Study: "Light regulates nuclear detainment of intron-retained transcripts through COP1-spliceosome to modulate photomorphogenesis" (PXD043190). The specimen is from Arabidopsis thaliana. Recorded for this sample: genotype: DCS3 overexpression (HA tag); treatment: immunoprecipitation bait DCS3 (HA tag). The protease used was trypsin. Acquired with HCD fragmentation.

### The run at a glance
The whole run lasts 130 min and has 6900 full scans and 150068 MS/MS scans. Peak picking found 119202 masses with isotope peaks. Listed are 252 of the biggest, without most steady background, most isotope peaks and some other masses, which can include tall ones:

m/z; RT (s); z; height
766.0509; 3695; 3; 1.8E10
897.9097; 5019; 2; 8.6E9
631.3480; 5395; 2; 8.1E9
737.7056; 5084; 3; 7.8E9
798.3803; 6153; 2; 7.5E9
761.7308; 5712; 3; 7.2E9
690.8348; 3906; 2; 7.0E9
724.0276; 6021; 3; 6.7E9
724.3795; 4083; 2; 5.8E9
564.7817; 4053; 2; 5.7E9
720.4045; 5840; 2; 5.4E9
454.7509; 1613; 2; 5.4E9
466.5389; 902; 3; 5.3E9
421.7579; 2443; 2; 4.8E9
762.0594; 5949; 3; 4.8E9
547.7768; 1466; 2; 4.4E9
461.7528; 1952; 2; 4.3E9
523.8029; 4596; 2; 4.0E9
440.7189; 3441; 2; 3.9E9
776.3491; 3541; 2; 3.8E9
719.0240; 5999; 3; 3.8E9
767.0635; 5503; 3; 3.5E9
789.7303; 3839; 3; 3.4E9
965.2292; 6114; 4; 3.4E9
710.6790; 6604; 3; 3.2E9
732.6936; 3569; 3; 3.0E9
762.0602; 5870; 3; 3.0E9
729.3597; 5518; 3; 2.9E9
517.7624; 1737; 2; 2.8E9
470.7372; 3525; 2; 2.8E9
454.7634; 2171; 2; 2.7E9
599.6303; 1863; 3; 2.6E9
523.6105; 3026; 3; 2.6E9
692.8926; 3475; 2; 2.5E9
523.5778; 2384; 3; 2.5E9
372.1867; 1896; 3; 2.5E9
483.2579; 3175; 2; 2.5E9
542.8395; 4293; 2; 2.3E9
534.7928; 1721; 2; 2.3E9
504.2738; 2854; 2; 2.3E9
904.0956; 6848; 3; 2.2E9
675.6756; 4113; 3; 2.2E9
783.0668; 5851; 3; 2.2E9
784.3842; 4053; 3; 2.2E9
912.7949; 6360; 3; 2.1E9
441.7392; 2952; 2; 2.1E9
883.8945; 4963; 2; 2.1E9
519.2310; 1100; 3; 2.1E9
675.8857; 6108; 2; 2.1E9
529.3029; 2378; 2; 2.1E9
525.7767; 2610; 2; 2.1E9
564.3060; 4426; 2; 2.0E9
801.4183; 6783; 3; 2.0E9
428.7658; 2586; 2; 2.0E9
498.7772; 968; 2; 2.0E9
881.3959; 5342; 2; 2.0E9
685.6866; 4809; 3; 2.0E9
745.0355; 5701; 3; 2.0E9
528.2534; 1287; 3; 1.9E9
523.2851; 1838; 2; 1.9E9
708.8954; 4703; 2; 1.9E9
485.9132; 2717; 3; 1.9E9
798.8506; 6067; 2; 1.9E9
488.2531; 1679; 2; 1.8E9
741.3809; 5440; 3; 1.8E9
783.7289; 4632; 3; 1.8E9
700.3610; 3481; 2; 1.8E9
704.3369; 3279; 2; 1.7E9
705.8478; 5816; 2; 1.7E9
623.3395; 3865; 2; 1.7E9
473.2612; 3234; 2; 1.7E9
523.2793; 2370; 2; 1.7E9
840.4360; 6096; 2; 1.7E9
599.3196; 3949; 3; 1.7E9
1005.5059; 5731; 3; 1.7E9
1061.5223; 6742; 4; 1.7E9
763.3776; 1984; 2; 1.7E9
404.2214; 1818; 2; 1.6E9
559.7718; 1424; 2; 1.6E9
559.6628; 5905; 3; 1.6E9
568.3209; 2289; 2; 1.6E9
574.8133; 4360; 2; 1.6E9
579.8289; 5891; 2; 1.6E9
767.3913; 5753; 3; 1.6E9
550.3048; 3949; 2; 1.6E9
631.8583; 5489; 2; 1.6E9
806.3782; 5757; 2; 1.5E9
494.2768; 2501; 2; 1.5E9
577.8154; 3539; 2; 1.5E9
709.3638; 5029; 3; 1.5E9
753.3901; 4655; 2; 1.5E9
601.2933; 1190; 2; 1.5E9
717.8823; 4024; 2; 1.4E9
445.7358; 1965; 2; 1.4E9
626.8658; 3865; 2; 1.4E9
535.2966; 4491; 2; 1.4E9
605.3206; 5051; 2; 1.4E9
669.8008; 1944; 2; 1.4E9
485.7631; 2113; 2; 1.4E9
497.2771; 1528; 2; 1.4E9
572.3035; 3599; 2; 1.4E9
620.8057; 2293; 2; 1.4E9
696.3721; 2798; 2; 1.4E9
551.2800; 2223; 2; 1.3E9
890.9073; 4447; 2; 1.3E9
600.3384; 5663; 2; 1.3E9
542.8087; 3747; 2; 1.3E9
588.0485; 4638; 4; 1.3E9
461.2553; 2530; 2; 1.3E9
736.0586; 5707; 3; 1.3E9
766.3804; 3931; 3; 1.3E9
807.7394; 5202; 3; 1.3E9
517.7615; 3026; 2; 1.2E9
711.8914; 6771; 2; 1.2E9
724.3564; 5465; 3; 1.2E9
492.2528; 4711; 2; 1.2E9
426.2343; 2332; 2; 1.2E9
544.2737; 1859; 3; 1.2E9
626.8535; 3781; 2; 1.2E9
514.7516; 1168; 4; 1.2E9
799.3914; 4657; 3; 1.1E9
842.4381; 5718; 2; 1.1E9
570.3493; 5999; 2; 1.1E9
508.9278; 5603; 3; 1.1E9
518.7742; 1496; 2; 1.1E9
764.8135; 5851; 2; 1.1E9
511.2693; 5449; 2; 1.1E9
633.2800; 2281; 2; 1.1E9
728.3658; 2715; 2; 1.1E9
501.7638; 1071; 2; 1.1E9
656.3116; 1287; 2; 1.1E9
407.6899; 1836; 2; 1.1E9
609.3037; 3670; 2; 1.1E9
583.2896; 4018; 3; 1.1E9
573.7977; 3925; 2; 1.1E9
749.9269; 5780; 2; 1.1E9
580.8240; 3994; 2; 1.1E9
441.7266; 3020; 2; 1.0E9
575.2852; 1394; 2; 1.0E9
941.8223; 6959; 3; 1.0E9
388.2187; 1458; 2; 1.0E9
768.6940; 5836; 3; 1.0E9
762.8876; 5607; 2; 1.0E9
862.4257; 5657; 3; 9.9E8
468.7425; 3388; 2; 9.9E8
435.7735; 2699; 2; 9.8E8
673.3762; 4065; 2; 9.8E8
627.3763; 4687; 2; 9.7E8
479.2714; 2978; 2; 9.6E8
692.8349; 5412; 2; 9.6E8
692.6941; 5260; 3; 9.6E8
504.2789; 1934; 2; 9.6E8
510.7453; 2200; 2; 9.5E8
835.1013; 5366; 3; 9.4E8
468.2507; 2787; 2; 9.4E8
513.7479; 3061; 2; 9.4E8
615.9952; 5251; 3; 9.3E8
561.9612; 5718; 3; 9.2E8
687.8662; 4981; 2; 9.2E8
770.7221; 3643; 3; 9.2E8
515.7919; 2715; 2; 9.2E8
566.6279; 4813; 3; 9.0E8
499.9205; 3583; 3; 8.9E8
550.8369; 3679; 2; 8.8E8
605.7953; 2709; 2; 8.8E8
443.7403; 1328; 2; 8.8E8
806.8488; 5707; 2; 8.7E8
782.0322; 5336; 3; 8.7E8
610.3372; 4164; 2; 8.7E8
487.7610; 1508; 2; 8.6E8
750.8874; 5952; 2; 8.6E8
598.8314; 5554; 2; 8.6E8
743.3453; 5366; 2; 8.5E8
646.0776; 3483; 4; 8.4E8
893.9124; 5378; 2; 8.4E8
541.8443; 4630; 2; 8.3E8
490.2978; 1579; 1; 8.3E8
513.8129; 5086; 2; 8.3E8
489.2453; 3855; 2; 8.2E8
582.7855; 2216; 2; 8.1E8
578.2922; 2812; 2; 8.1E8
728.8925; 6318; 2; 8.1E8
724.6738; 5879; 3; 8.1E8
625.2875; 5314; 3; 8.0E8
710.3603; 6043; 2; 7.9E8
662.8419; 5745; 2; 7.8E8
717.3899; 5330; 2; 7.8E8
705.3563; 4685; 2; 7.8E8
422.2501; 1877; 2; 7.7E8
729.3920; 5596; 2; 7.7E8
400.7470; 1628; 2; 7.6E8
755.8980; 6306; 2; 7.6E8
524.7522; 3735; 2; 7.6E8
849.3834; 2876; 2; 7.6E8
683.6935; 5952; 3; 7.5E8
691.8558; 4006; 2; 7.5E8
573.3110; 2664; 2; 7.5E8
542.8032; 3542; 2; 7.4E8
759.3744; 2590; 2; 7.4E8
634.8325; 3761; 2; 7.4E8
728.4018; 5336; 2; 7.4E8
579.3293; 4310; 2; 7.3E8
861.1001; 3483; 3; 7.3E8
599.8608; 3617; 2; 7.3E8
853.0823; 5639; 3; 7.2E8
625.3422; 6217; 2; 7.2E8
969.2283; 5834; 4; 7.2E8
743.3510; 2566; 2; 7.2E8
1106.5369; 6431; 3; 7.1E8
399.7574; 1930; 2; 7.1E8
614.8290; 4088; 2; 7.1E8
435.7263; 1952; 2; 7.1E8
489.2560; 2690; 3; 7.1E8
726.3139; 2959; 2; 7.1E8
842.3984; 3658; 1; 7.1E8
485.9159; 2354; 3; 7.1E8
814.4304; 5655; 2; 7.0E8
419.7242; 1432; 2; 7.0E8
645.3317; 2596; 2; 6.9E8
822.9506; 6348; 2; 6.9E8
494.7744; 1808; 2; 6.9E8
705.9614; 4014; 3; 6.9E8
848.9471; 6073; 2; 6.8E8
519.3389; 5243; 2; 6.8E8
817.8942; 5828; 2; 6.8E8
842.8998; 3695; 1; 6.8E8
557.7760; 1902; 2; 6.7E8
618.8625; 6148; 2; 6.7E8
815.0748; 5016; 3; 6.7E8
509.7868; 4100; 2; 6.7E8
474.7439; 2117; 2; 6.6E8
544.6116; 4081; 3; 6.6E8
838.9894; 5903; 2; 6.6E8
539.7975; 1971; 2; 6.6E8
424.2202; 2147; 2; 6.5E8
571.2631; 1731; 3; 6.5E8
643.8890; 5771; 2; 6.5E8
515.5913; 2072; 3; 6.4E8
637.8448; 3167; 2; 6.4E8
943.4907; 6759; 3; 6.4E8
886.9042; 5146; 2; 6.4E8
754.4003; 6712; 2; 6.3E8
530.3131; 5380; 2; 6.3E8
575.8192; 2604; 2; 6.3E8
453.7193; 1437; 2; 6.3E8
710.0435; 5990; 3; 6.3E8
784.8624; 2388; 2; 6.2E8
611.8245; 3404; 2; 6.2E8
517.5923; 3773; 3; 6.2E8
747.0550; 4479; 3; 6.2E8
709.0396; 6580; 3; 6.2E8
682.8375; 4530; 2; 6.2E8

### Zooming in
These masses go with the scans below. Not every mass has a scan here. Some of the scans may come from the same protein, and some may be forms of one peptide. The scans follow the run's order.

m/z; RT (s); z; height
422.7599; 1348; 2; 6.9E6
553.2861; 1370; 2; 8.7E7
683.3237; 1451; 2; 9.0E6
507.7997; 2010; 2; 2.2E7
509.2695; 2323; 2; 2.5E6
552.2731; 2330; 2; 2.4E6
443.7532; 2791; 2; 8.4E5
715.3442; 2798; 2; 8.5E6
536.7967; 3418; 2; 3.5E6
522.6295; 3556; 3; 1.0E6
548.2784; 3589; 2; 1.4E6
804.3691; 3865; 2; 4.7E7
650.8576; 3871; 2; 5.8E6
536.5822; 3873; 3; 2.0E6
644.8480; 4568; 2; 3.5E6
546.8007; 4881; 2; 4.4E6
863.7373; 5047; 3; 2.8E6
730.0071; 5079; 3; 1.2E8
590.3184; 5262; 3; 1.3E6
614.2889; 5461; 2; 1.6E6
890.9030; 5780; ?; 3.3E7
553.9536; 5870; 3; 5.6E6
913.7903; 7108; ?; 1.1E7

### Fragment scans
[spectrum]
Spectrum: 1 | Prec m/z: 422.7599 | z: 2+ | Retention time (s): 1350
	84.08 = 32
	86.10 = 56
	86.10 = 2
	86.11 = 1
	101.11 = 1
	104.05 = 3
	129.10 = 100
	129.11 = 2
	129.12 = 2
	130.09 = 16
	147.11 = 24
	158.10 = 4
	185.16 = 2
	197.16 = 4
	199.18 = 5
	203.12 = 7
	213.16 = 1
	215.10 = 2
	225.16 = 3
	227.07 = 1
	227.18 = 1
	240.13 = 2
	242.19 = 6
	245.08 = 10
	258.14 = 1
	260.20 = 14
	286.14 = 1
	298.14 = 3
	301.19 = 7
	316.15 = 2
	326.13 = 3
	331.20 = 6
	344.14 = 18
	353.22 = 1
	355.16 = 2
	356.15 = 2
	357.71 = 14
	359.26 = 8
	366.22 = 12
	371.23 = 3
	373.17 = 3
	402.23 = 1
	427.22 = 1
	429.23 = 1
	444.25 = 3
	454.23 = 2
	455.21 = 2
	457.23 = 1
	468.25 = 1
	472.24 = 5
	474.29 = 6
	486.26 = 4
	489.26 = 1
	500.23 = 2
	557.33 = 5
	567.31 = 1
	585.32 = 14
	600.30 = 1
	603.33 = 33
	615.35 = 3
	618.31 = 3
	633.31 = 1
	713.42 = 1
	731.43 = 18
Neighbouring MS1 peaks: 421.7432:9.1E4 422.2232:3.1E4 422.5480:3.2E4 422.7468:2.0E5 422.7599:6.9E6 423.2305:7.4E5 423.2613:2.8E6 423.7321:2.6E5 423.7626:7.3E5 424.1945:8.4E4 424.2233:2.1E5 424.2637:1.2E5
Fragment annotation:
y1	147.11
y2	260.20
y4	474.29
y5	603.33
y6	731.43
y6 2+	366.22
b2	242.19
b3	371.23
b5	585.32
y1-H2O	129.10
y1-NH3	130.09
y6-H2O	713.42
y6-NH3 2+	357.71
b2-NH3	225.16
b3-H2O	353.22
b5-H2O	567.31
a5	557.33
internal-VD	215.10
internal-KE-H2O	240.13
internal-KE	258.14
internal-EVD-H2O	326.13
internal-EVD	344.14
internal-EVDL	457.23
internal-KEVD	472.24
imm K-NH3	84.08
imm L/I	86.10
imm K	101.11
Shortlist:
#1 IKEVDLK 40%
#2 IKEDVLK 15%
#3 KIEDVLK 5%
#4 KLEDVLK 5%

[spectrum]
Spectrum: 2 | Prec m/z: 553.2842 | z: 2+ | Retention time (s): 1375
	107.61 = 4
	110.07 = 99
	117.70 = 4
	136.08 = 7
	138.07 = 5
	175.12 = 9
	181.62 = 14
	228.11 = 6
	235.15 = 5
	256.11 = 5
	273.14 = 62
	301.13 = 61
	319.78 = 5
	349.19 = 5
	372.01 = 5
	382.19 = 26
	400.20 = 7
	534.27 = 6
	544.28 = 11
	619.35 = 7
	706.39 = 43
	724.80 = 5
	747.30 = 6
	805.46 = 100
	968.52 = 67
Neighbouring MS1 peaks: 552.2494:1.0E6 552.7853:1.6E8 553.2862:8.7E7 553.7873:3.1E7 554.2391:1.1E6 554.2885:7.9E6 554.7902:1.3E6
Fragment annotation:
y1	175.12
y5	619.35
y6	706.39
y7	805.46
y8	968.52
b2	301.13
b3	400.20
b3-H2O	382.19
a2	273.14
prec-H2O 2+	544.28
imm H	110.07
imm Y	136.08
Shortlist:
#1 HYVSTLTER 99%
From: Conserved oligomeric Golgi complex subunit 3 (COG3, F4HQ84)

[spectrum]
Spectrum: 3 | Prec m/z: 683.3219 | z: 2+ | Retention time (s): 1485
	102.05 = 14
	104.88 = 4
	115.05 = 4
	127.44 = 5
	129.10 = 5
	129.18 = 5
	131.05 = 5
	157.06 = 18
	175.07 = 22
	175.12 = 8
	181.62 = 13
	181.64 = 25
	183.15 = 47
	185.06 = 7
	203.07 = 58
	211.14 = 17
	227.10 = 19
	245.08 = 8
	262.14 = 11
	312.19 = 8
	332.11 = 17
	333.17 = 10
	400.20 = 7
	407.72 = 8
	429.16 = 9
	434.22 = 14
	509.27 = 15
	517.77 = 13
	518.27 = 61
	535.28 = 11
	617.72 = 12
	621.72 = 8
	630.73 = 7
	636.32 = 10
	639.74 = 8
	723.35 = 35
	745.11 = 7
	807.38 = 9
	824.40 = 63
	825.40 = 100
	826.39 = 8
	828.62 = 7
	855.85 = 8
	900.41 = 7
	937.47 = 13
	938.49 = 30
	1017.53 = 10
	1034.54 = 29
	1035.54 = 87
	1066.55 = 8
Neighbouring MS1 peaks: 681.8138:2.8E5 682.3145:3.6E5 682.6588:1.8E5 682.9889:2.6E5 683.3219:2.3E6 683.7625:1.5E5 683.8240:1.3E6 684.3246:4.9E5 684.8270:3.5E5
Fragment annotation:
y2	262.14
y3	333.17
y4	434.22
y5	535.28
y6	636.32
y7	723.35
y8	824.40
y9	937.47
y10	1034.54
y10 2+	517.77
b2	203.07
b3	332.11
b4	429.16
y1-H2O	129.10
y8-NH3	807.38
y10-NH3	1017.53
b2-H2O	185.06
a2	175.07
internal-PIT	312.19
imm E	102.05
Shortlist:
#1 SDEPITSTTTADK 99%
From: Vacuolar sorting protein 18 (VPS18, F4IDS7)

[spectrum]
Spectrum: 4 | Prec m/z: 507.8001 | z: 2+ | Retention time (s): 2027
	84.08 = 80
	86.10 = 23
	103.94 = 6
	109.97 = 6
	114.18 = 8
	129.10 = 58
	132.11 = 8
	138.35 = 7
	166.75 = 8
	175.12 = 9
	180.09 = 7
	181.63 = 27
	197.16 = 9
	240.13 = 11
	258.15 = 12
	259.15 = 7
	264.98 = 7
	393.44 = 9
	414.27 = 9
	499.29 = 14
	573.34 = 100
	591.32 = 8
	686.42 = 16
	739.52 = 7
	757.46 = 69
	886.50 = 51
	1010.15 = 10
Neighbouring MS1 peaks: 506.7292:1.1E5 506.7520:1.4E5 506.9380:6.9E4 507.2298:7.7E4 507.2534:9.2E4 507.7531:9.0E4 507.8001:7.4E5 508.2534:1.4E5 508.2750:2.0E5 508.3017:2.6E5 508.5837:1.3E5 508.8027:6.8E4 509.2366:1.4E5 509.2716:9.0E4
Fragment annotation:
y1	175.12
y5	573.34
y6	686.42
y7	757.46
y8	886.50
b2	258.15
b2-H2O	240.13
prec-NH3 2+	499.29
imm K-NH3	84.08
imm L/I	86.10
Shortlist:
#1 KEALPSLTR 99%
From: Conserved oligomeric Golgi complex subunit 3 (COG3, F4HQ84)

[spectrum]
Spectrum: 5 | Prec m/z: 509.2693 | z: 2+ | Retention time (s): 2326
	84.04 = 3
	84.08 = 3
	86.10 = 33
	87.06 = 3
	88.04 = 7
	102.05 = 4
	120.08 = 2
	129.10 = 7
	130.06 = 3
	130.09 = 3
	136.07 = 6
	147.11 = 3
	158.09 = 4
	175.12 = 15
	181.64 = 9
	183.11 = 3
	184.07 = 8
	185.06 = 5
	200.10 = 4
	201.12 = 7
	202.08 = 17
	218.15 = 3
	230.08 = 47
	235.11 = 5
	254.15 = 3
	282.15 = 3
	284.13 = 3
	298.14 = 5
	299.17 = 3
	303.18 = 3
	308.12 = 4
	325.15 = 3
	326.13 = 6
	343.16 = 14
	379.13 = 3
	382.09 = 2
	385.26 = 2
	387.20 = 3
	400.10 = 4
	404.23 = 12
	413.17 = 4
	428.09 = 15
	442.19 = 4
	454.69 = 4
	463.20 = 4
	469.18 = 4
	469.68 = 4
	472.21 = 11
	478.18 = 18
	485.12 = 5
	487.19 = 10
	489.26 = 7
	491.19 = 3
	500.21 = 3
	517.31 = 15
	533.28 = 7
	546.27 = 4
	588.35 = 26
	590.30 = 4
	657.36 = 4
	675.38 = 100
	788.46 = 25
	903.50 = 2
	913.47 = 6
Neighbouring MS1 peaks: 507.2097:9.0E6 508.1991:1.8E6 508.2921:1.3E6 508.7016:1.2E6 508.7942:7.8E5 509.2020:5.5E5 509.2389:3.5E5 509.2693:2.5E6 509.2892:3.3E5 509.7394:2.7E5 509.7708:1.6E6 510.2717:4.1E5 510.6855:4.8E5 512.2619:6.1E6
Fragment annotation:
y1	175.12
y2	303.18
y3	404.23
y4	517.31
y5	588.35
y6	675.38
y7	788.46
b2	230.08
b3	343.16
y1-NH3	158.09
y3-NH3	387.20
y6-H2O	657.36
b3-H2O	325.15
b3-NH3	326.13
b4-NH3	413.17
a1	87.06
a2	202.08
internal-IS-H2O	183.11
internal-IS	201.12
imm Q-NH3	84.04
imm L/I	86.10
imm D	88.04
Shortlist:
#1 NDISALTQR 99%
From: Vacuolar sorting protein 18 (VPS18, F4IDS7)

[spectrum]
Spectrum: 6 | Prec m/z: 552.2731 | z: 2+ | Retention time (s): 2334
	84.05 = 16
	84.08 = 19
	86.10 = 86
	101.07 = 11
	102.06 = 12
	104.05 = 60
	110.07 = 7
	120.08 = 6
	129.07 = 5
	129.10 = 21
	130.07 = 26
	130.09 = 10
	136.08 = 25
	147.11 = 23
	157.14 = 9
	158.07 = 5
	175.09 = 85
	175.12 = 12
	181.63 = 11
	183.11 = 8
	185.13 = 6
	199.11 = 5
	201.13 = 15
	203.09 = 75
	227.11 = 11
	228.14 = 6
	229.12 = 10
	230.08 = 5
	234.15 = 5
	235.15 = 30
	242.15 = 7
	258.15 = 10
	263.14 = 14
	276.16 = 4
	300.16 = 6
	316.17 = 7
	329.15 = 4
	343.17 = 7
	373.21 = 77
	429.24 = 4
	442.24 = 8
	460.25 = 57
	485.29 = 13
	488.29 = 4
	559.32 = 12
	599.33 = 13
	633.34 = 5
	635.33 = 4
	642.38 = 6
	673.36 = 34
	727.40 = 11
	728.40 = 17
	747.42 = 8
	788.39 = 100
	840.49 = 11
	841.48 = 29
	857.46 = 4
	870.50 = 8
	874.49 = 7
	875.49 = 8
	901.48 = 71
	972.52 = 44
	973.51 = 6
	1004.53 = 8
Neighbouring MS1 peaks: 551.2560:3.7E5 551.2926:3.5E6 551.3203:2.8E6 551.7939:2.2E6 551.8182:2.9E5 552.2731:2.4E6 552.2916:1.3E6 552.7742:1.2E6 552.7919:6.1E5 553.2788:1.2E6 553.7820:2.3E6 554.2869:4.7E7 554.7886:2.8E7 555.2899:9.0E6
Fragment annotation:
y1	147.11
y2	276.16
y3	373.21
y4	460.25
y5	559.32
y6	673.36
y7	788.39
y8	901.48
y9	972.52
b2	203.09
b3	316.17
y1-H2O	129.10
y1-NH3	130.09
y2-H2O	258.15
y4-H2O	442.24
a2	175.09
internal-AI-CO	157.14
internal-AI	185.13
internal-PE-CO	199.11
internal-ID-CO	201.13
internal-PE	227.11
internal-ID	229.12
internal-DN	230.08
internal-AID	300.16
internal-DNV	329.15
internal-IDN	343.17
imm E-H2O	84.05
imm K-NH3	84.08
imm L/I	86.10
imm E	102.06
imm M	104.05
Shortlist:
#1 MAIDNVSPEK 99%
From: Protein BLISTER (BLI, Q9LIQ9)

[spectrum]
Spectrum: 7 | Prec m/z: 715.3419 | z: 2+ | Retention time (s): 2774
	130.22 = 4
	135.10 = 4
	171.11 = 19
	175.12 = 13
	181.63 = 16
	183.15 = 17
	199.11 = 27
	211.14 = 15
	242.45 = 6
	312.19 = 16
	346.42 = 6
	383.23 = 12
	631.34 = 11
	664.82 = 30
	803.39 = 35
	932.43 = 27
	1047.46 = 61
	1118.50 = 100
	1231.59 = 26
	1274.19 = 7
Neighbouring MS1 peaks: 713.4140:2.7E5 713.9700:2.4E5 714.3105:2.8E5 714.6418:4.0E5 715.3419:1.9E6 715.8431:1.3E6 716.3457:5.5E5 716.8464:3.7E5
Fragment annotation:
y1	175.12
y5	631.34
y7	803.39
y8	932.43
y9	1047.46
y10	1118.50
y11	1231.59
y12 2+	664.82
b2	199.11
b3	312.19
b4	383.23
a2	171.11
internal-PI-CO	183.15
internal-PI	211.14
Shortlist:
#1 TPIADEGDEVVER 99%
From: Protein BLISTER (BLI, Q9LIQ9)

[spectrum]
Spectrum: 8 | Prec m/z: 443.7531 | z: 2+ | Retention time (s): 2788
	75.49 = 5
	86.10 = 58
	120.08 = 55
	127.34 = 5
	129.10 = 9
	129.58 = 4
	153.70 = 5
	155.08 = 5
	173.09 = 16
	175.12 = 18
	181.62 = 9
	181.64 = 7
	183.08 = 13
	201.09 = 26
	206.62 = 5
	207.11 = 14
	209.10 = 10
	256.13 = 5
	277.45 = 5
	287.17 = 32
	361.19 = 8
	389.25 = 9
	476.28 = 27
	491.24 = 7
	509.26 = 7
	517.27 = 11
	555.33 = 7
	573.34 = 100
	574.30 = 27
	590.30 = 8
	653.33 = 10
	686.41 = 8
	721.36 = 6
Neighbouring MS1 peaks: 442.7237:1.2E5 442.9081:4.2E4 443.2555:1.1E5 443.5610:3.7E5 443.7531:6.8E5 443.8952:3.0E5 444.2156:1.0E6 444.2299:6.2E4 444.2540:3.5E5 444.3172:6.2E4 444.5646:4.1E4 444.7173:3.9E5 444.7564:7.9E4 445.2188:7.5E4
Compared with scan 4, this peptide measures about 128.09 Da lighter. Recurring here: scan 4's y1, y5 and y6.
Fragment annotation:
y1	175.12
y3	389.25
y4	476.28
y5	573.34
y5 2+	287.17
y6	686.41
b2	201.09
b2-H2O	183.08
a2	173.09
imm L/I	86.10
Shortlist:
#1 EALPSLTR 98%
From: Conserved oligomeric Golgi complex subunit 3 (COG3, F4HQ84)

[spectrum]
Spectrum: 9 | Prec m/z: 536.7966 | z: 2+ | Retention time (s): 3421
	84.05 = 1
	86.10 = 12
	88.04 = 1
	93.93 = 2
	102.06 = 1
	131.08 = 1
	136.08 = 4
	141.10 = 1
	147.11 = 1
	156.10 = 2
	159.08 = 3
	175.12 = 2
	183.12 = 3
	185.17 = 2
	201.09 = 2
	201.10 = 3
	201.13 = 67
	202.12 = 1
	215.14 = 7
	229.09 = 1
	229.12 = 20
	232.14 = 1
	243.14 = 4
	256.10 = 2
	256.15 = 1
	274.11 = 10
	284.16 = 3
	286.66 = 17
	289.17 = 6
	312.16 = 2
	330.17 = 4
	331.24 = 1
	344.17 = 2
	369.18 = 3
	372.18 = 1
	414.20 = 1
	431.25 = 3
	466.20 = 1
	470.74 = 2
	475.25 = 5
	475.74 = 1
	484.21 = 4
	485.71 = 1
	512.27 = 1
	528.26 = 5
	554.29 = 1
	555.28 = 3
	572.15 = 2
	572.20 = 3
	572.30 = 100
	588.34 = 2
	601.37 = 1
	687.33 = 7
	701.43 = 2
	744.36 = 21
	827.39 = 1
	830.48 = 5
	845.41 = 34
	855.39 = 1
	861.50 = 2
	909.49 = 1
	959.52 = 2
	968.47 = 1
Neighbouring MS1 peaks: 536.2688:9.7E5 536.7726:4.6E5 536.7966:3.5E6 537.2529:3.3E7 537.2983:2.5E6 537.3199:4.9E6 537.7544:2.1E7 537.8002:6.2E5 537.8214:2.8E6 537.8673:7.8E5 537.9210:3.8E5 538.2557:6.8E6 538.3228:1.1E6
Fragment annotation:
y1	147.11
y3	331.24
y5	588.34
y6	701.43
y7	830.48
y8	959.52
b2	243.14
b3	372.18
y2-NH3	201.13
a2	215.14
imm E-H2O	84.05
imm L/I	86.10
imm E	102.06
Shortlist:
#1 LEELEQLAK 99%
From: hypothetical protein (At1g28510, A0A654EDP4)

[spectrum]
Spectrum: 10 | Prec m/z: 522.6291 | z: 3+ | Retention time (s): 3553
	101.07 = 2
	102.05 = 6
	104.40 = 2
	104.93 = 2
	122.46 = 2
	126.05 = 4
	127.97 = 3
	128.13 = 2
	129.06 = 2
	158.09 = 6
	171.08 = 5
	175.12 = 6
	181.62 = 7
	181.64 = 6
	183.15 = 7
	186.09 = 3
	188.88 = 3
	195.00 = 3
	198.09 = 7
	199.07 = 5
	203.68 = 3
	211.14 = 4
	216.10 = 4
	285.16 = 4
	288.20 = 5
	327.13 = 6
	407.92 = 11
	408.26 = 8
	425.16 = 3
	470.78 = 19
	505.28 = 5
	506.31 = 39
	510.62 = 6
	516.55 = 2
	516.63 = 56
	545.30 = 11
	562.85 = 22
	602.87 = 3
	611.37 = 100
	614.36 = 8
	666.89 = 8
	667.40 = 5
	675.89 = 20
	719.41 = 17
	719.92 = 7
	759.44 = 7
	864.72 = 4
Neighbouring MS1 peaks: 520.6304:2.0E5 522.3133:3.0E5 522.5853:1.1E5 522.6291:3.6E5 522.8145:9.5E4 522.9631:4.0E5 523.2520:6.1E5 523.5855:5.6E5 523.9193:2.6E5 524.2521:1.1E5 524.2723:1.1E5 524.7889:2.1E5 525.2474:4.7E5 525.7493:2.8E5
Fragment annotation:
y1	175.12
y5	614.36
y8 2+	470.78
y9 2+	506.31
y10 2+	562.85
y11 2+	611.37
y11 3+	407.92
y12 2+	675.89
y13 2+	719.41
b2	216.10
y1-NH3	158.09
y11-NH3 2+	602.87
y12-H2O 2+	666.89
b2-H2O	198.09
b2-NH3	199.07
b3-H2O	327.13
b4-NH3	425.16
a1	101.07
prec-H2O 3+	516.63
internal-AG	129.06
internal-PL-CO	183.15
internal-PL	211.14
imm E	102.05
Shortlist:
#1 QSEPLAGLRPTLQR 99%
From: Conserved oligomeric Golgi complex subunit 3 (COG3, F4HQ84)

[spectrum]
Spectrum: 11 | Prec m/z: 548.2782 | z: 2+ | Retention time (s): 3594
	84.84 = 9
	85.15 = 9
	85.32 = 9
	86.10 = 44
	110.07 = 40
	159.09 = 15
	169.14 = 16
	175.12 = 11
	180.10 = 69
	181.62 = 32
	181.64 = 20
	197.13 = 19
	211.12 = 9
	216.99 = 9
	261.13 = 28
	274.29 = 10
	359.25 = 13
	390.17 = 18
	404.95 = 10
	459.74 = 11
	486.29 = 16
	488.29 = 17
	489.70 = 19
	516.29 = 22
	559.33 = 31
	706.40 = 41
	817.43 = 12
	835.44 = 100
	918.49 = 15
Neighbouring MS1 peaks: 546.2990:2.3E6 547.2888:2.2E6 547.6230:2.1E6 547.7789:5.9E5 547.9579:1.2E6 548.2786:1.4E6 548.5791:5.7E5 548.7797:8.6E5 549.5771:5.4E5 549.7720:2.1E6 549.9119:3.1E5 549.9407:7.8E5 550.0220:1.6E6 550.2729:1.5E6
Fragment annotation:
y1	175.12
y3	359.25
y4	488.29
y5	559.33
y6	706.40
y7	835.44
b2	261.13
b3	390.17
y7-H2O	817.43
b2-CH4SO	197.13
prec-CH4SO 2+	516.29
imm L/I	86.10
Shortlist:
#1 LM(+15.99)EFAEALR 99%
From: Conserved oligomeric Golgi complex subunit 3 (COG3, F4HQ84)

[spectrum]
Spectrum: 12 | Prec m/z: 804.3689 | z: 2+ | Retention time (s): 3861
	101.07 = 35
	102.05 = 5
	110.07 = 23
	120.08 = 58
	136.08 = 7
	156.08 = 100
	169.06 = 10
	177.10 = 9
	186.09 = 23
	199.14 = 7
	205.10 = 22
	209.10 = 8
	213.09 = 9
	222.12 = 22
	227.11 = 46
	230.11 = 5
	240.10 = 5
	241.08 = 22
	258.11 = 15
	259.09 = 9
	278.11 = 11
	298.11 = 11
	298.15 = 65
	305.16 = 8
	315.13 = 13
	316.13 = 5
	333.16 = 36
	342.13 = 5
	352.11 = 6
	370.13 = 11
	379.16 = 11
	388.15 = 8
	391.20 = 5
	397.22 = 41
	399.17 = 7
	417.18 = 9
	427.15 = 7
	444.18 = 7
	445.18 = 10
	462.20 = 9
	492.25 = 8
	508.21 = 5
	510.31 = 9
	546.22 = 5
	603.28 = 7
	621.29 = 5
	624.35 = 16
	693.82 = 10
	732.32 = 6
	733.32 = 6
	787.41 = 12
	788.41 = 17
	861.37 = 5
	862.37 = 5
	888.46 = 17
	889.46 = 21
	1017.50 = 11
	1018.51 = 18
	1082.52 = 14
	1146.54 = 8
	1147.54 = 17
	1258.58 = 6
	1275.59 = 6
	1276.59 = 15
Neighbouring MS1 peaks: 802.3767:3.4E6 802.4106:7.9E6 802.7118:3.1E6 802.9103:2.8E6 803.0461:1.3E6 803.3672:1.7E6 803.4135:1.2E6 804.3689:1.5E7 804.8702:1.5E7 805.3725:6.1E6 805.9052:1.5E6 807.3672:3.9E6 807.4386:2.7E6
Fragment annotation:
y1	156.08
y2	227.11
y3	298.15
y4	397.22
y5	510.31
y6	624.35
y7	787.41
y8	888.46
y9	1017.50
y10	1146.54
y11	1275.59
b2	205.10
b3	333.16
b4	462.20
y2-H2O	209.10
y11-NH3	1258.58
y12-NH3 2+	693.82
b3-NH3	316.13
b4-NH3	445.18
a2	177.10
a3	305.16
internal-GQ	186.09
internal-QE-CO	230.11
internal-QE-H2O	240.10
internal-EE-H2O	241.08
internal-QE	258.11
internal-EE	259.09
internal-YN	278.11
internal-GQE	315.13
internal-TYN	379.16
internal-YNI	391.20
internal-TYNI	492.25
internal-ETYN	508.21
imm Q	101.07
imm E	102.05
imm H	110.07
imm F	120.08
imm Y	136.08
Shortlist:
#1 FGQEEETYNIVAAH 99%
From: Photosystem II protein D1 (psbA, P83755)

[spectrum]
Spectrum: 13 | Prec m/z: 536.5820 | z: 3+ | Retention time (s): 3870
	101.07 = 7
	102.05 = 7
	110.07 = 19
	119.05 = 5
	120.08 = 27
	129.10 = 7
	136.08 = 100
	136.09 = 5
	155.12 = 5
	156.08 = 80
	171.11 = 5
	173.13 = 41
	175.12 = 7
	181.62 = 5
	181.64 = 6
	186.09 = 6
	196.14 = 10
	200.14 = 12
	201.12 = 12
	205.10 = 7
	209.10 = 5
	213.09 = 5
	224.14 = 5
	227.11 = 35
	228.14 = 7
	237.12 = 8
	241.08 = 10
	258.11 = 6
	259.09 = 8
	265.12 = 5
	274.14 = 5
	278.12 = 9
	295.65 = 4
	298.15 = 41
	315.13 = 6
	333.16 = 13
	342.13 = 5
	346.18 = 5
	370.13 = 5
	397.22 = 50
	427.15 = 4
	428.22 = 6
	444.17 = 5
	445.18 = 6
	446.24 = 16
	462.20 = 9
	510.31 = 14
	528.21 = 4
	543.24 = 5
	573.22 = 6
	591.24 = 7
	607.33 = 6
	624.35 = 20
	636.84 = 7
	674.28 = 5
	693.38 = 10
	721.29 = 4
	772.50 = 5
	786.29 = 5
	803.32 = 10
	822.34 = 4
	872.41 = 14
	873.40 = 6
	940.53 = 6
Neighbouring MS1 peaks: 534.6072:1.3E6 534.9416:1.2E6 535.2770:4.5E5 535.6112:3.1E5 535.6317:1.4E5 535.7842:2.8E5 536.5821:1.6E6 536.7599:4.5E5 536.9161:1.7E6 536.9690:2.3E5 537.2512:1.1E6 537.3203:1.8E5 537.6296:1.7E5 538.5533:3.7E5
Same neutral mass as scan 12, at another charge and at about the same time. The peaks in common include scan 12's b3, b4, y1, y2, y3, y4, y5 and y6.
Fragment annotation:
y1	156.08
y2	227.11
y3	298.15
y4	397.22
y5	510.31
y6	624.35
b2	205.10
b3	333.16
b4	462.20
b5	591.24
y2-H2O	209.10
y6-NH3	607.33
b7-H2O	803.32
internal-VA	171.11
internal-GQ	186.09
internal-NI-CO	200.14
internal-NI	228.14
internal-TY-CO	237.12
internal-EE-H2O	241.08
internal-QE	258.11
internal-EE	259.09
internal-TY	265.12
internal-YN	278.12
internal-GQE	315.13
internal-GQEE	444.17
imm Q	101.07
imm E	102.05
imm H	110.07
imm F	120.08
imm Y	136.08
Shortlist:
#1 FGQEEETYNIVAAH 99%
From: Photosystem II protein D1 (psbA, P83755)

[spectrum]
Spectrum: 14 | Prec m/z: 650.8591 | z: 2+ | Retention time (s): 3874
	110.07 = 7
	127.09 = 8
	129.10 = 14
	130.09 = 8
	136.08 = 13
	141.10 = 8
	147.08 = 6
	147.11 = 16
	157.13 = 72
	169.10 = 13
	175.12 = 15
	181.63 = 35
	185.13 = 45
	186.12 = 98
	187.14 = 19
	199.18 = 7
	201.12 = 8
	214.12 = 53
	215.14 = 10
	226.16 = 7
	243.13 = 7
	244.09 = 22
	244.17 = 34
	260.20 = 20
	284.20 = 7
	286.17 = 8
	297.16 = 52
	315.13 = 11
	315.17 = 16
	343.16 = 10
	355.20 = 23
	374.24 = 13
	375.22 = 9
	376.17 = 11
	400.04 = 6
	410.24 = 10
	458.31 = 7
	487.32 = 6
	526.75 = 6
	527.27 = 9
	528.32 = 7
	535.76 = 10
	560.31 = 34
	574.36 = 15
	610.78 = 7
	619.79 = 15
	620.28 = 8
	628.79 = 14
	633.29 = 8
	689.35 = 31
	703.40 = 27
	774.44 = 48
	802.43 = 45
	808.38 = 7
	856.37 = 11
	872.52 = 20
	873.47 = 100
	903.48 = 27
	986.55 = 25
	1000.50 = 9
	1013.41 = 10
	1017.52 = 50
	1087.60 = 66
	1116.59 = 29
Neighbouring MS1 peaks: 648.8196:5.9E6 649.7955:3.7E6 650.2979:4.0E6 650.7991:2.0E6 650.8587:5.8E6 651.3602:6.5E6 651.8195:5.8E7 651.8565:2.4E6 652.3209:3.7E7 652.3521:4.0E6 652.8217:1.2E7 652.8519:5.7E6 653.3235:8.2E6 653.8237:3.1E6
Fragment annotation:
y1	147.11
y2	260.20
y3	374.24
y4	487.32
y5	574.36
y6	703.40
y7	774.44
y8	903.48
y9	1017.52
y10	1116.59
b2	185.13
b3	284.20
y1-H2O	129.10
y1-NH3	130.09
y9-NH3	1000.50
a2	157.13
internal-SLN-H2O	297.16
internal-NEA	315.13
internal-SLN	315.17
internal-VNE	343.16
Shortlist:
#1 AIVNEAESLNLK 99%
From: Copper-transporting ATPase PAA2, chloroplastic (PAA2, B9DFX7)

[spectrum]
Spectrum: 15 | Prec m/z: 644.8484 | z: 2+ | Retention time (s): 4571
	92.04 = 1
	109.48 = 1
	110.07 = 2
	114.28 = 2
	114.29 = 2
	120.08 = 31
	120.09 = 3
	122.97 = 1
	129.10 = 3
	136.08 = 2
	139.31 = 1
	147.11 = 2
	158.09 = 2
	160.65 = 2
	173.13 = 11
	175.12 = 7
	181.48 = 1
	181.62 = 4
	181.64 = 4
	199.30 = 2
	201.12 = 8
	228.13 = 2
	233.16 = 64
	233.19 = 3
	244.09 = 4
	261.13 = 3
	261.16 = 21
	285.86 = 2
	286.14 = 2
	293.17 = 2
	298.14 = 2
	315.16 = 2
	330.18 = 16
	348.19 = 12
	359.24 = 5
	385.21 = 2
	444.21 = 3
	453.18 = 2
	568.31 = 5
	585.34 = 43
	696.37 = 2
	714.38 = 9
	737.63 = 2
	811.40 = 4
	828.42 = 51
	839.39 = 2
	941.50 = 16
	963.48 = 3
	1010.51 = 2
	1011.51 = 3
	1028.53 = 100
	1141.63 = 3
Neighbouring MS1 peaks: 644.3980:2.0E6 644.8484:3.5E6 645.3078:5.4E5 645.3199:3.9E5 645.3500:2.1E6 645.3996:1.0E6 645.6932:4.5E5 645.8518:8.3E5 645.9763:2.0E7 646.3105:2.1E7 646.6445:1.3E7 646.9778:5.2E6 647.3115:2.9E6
Fragment annotation:
y1	175.12
y3	359.24
y5	585.34
y5 2+	293.17
y6	714.38
y7	828.42
y8	941.50
y9	1028.53
y10	1141.63
b2	261.16
b3	348.19
y1-NH3	158.09
y5-NH3	568.31
y6-H2O	696.37
y7-NH3	811.40
y9-NH3	1011.51
b3-H2O	330.18
a2	233.16
internal-IS-CO	173.13
internal-IS	201.12
internal-IN	228.13
internal-NE	244.09
internal-PEA	298.14
internal-SIN	315.16
internal-SINE	444.21
imm F	120.08
Shortlist:
#1 FISINEPEALR 99%
From: Vacuolar sorting protein 18 (VPS18, F4IDS7)

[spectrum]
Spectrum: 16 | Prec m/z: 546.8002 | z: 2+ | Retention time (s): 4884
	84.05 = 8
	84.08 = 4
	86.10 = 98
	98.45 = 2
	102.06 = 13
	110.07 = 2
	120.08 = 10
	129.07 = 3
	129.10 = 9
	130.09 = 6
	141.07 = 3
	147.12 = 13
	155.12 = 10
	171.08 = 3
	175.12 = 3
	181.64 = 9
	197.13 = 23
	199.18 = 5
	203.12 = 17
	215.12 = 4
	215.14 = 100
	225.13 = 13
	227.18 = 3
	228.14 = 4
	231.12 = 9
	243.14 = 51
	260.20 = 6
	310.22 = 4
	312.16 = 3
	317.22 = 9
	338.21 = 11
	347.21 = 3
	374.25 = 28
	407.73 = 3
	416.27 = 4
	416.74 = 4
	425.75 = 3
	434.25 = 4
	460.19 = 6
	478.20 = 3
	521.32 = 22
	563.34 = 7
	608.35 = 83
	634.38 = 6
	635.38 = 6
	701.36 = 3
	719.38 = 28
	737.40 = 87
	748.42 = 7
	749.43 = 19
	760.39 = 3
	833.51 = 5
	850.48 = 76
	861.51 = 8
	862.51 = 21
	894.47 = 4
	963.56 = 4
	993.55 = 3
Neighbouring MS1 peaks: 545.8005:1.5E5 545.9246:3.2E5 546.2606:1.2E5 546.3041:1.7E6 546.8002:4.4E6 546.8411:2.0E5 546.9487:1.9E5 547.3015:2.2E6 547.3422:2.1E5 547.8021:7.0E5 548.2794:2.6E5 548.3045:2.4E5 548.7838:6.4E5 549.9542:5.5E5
Fragment annotation:
y1	147.12
y2	260.20
y3	317.22
y4	374.25
y5	521.32
y6	608.35
y7	737.40
y8	850.48
y8 2+	425.75
b2	243.14
y1-H2O	129.10
y1-NH3	130.09
y7-H2O	719.38
y8-H2O 2+	416.74
b2-H2O	225.13
b3-H2O	338.21
b6-H2O	701.36
a1	102.06
a2	215.14
internal-LL-CO	199.18
internal-LL	227.18
internal-GGL	228.14
imm E-H2O	84.05
imm K-NH3	84.08
imm L/I	86.10
imm F	120.08
Shortlist:
#1 ELLESFGGLK 99%
From: Splicing factor U2af large subunit A (U2AF65A, O23212)
Further peaks fit a co-eluting peptide: VMINAFAIGR, 2+, precursor 546.30. Ions: y1 175.12, b2 231.12, y4 416.27, y5 563.34, y6 634.38, y7 748.42, y8 861.51

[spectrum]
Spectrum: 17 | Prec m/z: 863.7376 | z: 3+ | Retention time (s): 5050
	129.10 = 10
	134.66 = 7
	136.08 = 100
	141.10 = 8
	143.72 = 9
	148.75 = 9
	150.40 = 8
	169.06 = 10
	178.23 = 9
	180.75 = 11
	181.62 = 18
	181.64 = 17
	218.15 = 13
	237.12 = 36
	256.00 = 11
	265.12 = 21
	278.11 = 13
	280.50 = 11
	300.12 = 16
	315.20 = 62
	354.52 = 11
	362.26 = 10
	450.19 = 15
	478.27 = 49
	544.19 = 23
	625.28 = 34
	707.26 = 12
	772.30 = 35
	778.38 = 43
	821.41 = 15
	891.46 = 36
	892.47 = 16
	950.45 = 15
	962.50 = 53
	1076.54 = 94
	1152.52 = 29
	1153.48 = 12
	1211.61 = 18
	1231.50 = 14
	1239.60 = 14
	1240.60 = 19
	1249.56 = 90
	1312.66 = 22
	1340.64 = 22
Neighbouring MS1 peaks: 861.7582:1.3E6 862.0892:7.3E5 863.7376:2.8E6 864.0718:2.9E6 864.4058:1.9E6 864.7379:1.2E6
Fragment annotation:
y2	218.15
y3	315.20
y4	478.27
y7	821.41
y8	950.45
y10	1152.52
y11	1249.56
y11 2+	625.28
b2	265.12
b6	778.38
b7	891.46
b8	962.50
b9	1076.54
b10	1239.60
b11	1340.64
y1-H2O	129.10
a2	237.12
a10	1211.61
internal-NY	278.11
internal-PSD	300.12
imm Y	136.08
b10 isotope	1240.60
Shortlist:
#1 TYIRDEIANYTPSDEDLDYPAK 99%
From: Conserved oligomeric Golgi complex subunit 3 (COG3, F4HQ84)

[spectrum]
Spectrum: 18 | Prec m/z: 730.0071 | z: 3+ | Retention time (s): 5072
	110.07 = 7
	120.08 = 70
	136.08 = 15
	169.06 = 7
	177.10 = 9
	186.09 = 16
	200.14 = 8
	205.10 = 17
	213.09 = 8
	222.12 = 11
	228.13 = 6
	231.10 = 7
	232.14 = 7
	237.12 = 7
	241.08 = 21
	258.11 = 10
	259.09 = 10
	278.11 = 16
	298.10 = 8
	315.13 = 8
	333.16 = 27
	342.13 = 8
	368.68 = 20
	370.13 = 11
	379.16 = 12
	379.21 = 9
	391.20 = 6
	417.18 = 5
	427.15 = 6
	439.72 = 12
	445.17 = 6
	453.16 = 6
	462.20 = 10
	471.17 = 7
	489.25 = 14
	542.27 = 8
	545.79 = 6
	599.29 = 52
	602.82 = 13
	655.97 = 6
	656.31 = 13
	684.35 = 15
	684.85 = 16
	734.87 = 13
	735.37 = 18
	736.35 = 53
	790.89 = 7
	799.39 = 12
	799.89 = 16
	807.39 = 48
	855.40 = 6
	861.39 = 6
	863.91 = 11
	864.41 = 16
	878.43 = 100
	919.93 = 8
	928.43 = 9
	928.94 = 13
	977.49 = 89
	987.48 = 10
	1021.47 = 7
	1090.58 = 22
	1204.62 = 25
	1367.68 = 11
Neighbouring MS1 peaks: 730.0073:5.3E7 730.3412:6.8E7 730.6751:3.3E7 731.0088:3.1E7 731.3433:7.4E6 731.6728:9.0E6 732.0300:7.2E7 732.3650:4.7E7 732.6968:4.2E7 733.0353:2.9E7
Compared with scan 13, this peptide measures about 580.28 Da heavier. Recurring here: scan 13's b2, b3 and b4. Shifted by that mass: scan 13's y1 to 736.35 (y6 here), y2 to 807.39 (y7 here), y3 to 878.43 (y8 here), y4 to 977.49 (y9 here), y5 to 1090.58 (y10 here).
Fragment annotation:
y2	232.14
y3	379.21
y4	542.27
y5	599.29
y6	736.35
y6 2+	368.68
y7	807.39
y8	878.43
y8 2+	439.72
y9	977.49
y9 2+	489.25
y10	1090.58
y10 2+	545.79
y11	1204.62
y11 2+	602.82
y12	1367.68
y12 2+	684.35
y13 2+	734.87
y14 2+	799.39
y15 2+	863.91
y16 2+	928.43
b2	205.10
b3	333.16
b4	462.20
y14-NH3 2+	790.89
y15-NH3 2+	855.40
b4-NH3	445.17
a2	177.10
internal-GQ	186.09
internal-NI-CO	200.14
internal-ET-H2O	213.09
internal-NI	228.13
internal-ET	231.10
internal-EE-H2O	241.08
internal-QE	258.11
internal-EE	259.09
internal-YN	278.11
internal-GQE	315.13
internal-TYN	379.16
internal-YNI	391.20
imm H	110.07
imm F	120.08
imm Y	136.08
y12 2+ isotope	684.85
y13 2+ isotope	735.37
y14 2+ isotope	799.89
y15 2+ isotope	864.41
y16 2+ isotope	928.94
Shortlist:
#1 FGQEEETYNIVAAHGYFGR 99%
From: Photosystem II protein D1 (psbA, P83755)

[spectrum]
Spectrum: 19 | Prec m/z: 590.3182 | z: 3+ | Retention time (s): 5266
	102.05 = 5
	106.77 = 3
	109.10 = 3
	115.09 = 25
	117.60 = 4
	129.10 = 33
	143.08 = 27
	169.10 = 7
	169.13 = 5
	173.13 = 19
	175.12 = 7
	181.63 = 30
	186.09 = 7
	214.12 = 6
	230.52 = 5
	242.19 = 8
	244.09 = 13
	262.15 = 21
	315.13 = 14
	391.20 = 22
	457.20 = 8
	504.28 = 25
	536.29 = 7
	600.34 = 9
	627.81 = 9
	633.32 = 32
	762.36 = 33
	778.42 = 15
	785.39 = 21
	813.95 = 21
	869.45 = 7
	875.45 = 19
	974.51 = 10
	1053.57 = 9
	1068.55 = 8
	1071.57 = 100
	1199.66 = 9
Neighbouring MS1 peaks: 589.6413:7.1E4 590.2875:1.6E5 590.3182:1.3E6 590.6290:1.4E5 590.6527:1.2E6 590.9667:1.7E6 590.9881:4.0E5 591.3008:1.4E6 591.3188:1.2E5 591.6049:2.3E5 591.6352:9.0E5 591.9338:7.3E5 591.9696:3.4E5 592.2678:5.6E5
Fragment annotation:
y1	175.12
y2	262.15
y3	391.20
y4	504.28
y5	633.32
y6	762.36
y7	875.45
y8	974.51
y9	1071.57
y9 2+	536.29
y10	1199.66
y10 2+	600.34
y13 2+	778.42
y14 2+	813.95
b2	143.08
b3	214.12
b5	457.20
y9-H2O	1053.57
a2	115.09
internal-AN	186.09
internal-LK	242.19
internal-NE	244.09
internal-ANE	315.13
imm E	102.05
Shortlist:
#1 AAANELKPVLEEIESR 99%
From: Conserved oligomeric Golgi complex subunit 3 (COG3, F4HQ84)

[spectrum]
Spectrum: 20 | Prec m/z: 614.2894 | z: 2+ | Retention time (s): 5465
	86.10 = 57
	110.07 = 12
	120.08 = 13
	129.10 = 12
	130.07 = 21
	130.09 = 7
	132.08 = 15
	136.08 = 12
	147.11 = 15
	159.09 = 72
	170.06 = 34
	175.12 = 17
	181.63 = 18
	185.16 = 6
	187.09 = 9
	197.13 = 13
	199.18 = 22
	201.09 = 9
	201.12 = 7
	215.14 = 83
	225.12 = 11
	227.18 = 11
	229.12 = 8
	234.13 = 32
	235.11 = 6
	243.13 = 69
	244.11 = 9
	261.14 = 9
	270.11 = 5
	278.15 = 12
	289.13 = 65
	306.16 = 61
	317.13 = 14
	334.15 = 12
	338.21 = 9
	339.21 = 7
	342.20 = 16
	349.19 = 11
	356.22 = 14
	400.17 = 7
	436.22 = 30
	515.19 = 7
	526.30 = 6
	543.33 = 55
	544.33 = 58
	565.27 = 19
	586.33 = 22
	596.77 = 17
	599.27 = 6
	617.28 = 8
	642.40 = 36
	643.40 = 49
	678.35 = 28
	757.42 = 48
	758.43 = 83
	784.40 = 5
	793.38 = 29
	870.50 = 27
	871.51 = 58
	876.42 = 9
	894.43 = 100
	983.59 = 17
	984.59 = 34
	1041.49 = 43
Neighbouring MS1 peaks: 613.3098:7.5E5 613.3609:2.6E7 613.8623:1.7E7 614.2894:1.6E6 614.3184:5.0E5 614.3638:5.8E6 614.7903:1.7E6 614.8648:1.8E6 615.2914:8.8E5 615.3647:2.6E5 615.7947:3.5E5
Fragment annotation:
y1	147.11
y2	278.15
y3	349.19
y4	436.22
y5	565.27
y6	678.35
y7	793.38
y8	894.43
y9	1041.49
b2	334.15
y1-H2O	129.10
y1-NH3	130.09
y8-H2O	876.42
a2	306.16
imm L/I	86.10
imm F	120.08
imm W	159.09
Shortlist:
#1 WFTDLESAMK 99%
From: Conserved oligomeric Golgi complex subunit 3 (COG3, F4HQ84)
Further peaks fit a co-eluting peptide: EIIIDVPLASR, 2+, precursor 613.36. Ions: y1 175.12, b2 243.13, b3 356.22, y5 543.33, y6 642.40, y7 757.42, y8 870.50, y9 983.59

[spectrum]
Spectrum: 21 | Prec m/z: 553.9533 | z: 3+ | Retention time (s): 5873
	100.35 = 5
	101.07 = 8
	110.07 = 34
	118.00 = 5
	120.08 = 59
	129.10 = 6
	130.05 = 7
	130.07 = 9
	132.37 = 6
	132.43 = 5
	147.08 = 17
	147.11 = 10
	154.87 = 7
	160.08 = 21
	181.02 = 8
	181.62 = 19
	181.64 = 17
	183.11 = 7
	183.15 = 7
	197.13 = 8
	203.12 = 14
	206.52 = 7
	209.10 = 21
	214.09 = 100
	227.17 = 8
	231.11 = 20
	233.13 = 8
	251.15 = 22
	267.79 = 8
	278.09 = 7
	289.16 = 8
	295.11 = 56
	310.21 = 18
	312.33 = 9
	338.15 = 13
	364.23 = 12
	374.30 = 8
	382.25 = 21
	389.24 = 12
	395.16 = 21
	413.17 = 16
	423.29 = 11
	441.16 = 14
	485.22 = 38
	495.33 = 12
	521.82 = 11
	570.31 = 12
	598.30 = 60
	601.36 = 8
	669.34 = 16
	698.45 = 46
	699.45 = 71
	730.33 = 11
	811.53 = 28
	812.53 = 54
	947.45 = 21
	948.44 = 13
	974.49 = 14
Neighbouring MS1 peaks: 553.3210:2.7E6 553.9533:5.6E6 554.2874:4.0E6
Fragment annotation: no assignments
Shortlist: none found

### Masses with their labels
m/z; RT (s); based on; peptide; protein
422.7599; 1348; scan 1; IKEVDLK (only a guess); -
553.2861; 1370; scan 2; HYVSTLTER; COG3
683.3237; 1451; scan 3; SDEPITSTTTADK; VPS18
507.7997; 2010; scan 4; KEALPSLTR; COG3
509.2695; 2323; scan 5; NDISALTQR; VPS18
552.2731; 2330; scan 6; MAIDNVSPEK; BLI
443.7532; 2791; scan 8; EALPSLTR; COG3
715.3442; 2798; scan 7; TPIADEGDEVVER; BLI
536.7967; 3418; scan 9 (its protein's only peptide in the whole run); LEELEQLAK; hypothetical protein (A0A654EDP4) (rests on one peptide)
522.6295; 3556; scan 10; QSEPLAGLRPTLQR; COG3
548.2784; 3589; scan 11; LM(+15.99)EFAEALR; COG3
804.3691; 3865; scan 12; FGQEEETYNIVAAH; psbA
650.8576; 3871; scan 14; AIVNEAESLNLK; PAA2
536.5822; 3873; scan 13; FGQEEETYNIVAAH; psbA
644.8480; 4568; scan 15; FISINEPEALR; VPS18
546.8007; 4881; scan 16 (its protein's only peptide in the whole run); ELLESFGGLK; U2AF65A (rests on one peptide)
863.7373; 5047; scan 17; TYIRDEIANYTPSDEDLDYPAK; COG3
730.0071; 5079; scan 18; FGQEEETYNIVAAHGYFGR; psbA
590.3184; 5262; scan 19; AAANELKPVLEEIESR; COG3
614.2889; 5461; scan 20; WFTDLESAMK; COG3
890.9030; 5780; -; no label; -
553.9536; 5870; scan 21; no label; -
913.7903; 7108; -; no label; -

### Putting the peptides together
- Scans 2, 4, 8, 10, 11, 17, 19 and 20: 8 peptides of Conserved oligomeric Golgi complex subunit 3 (COG3, F4HQ84). These scans cover residues 97-106, 115-123, 172-180, 293-308, 347-355, 433-446 and 461-482 of its 784 residues.
- Scans 3, 5 and 15: 3 peptides of Vacuolar sorting protein 18 (VPS18, F4IDS7). These scans cover residues 430-440, 818-826 and 918-930 of its 988 residues.
- Scans 6 and 7: 2 peptides of Protein BLISTER (BLI, Q9LIQ9). These scans cover residues 659-668 and 680-692 of its 714 residues.
- Scans 12, 13 and 18: 2 peptides of Photosystem II protein D1 (psbA, P83755). These scans cover residues 239-257 of its 353 residues.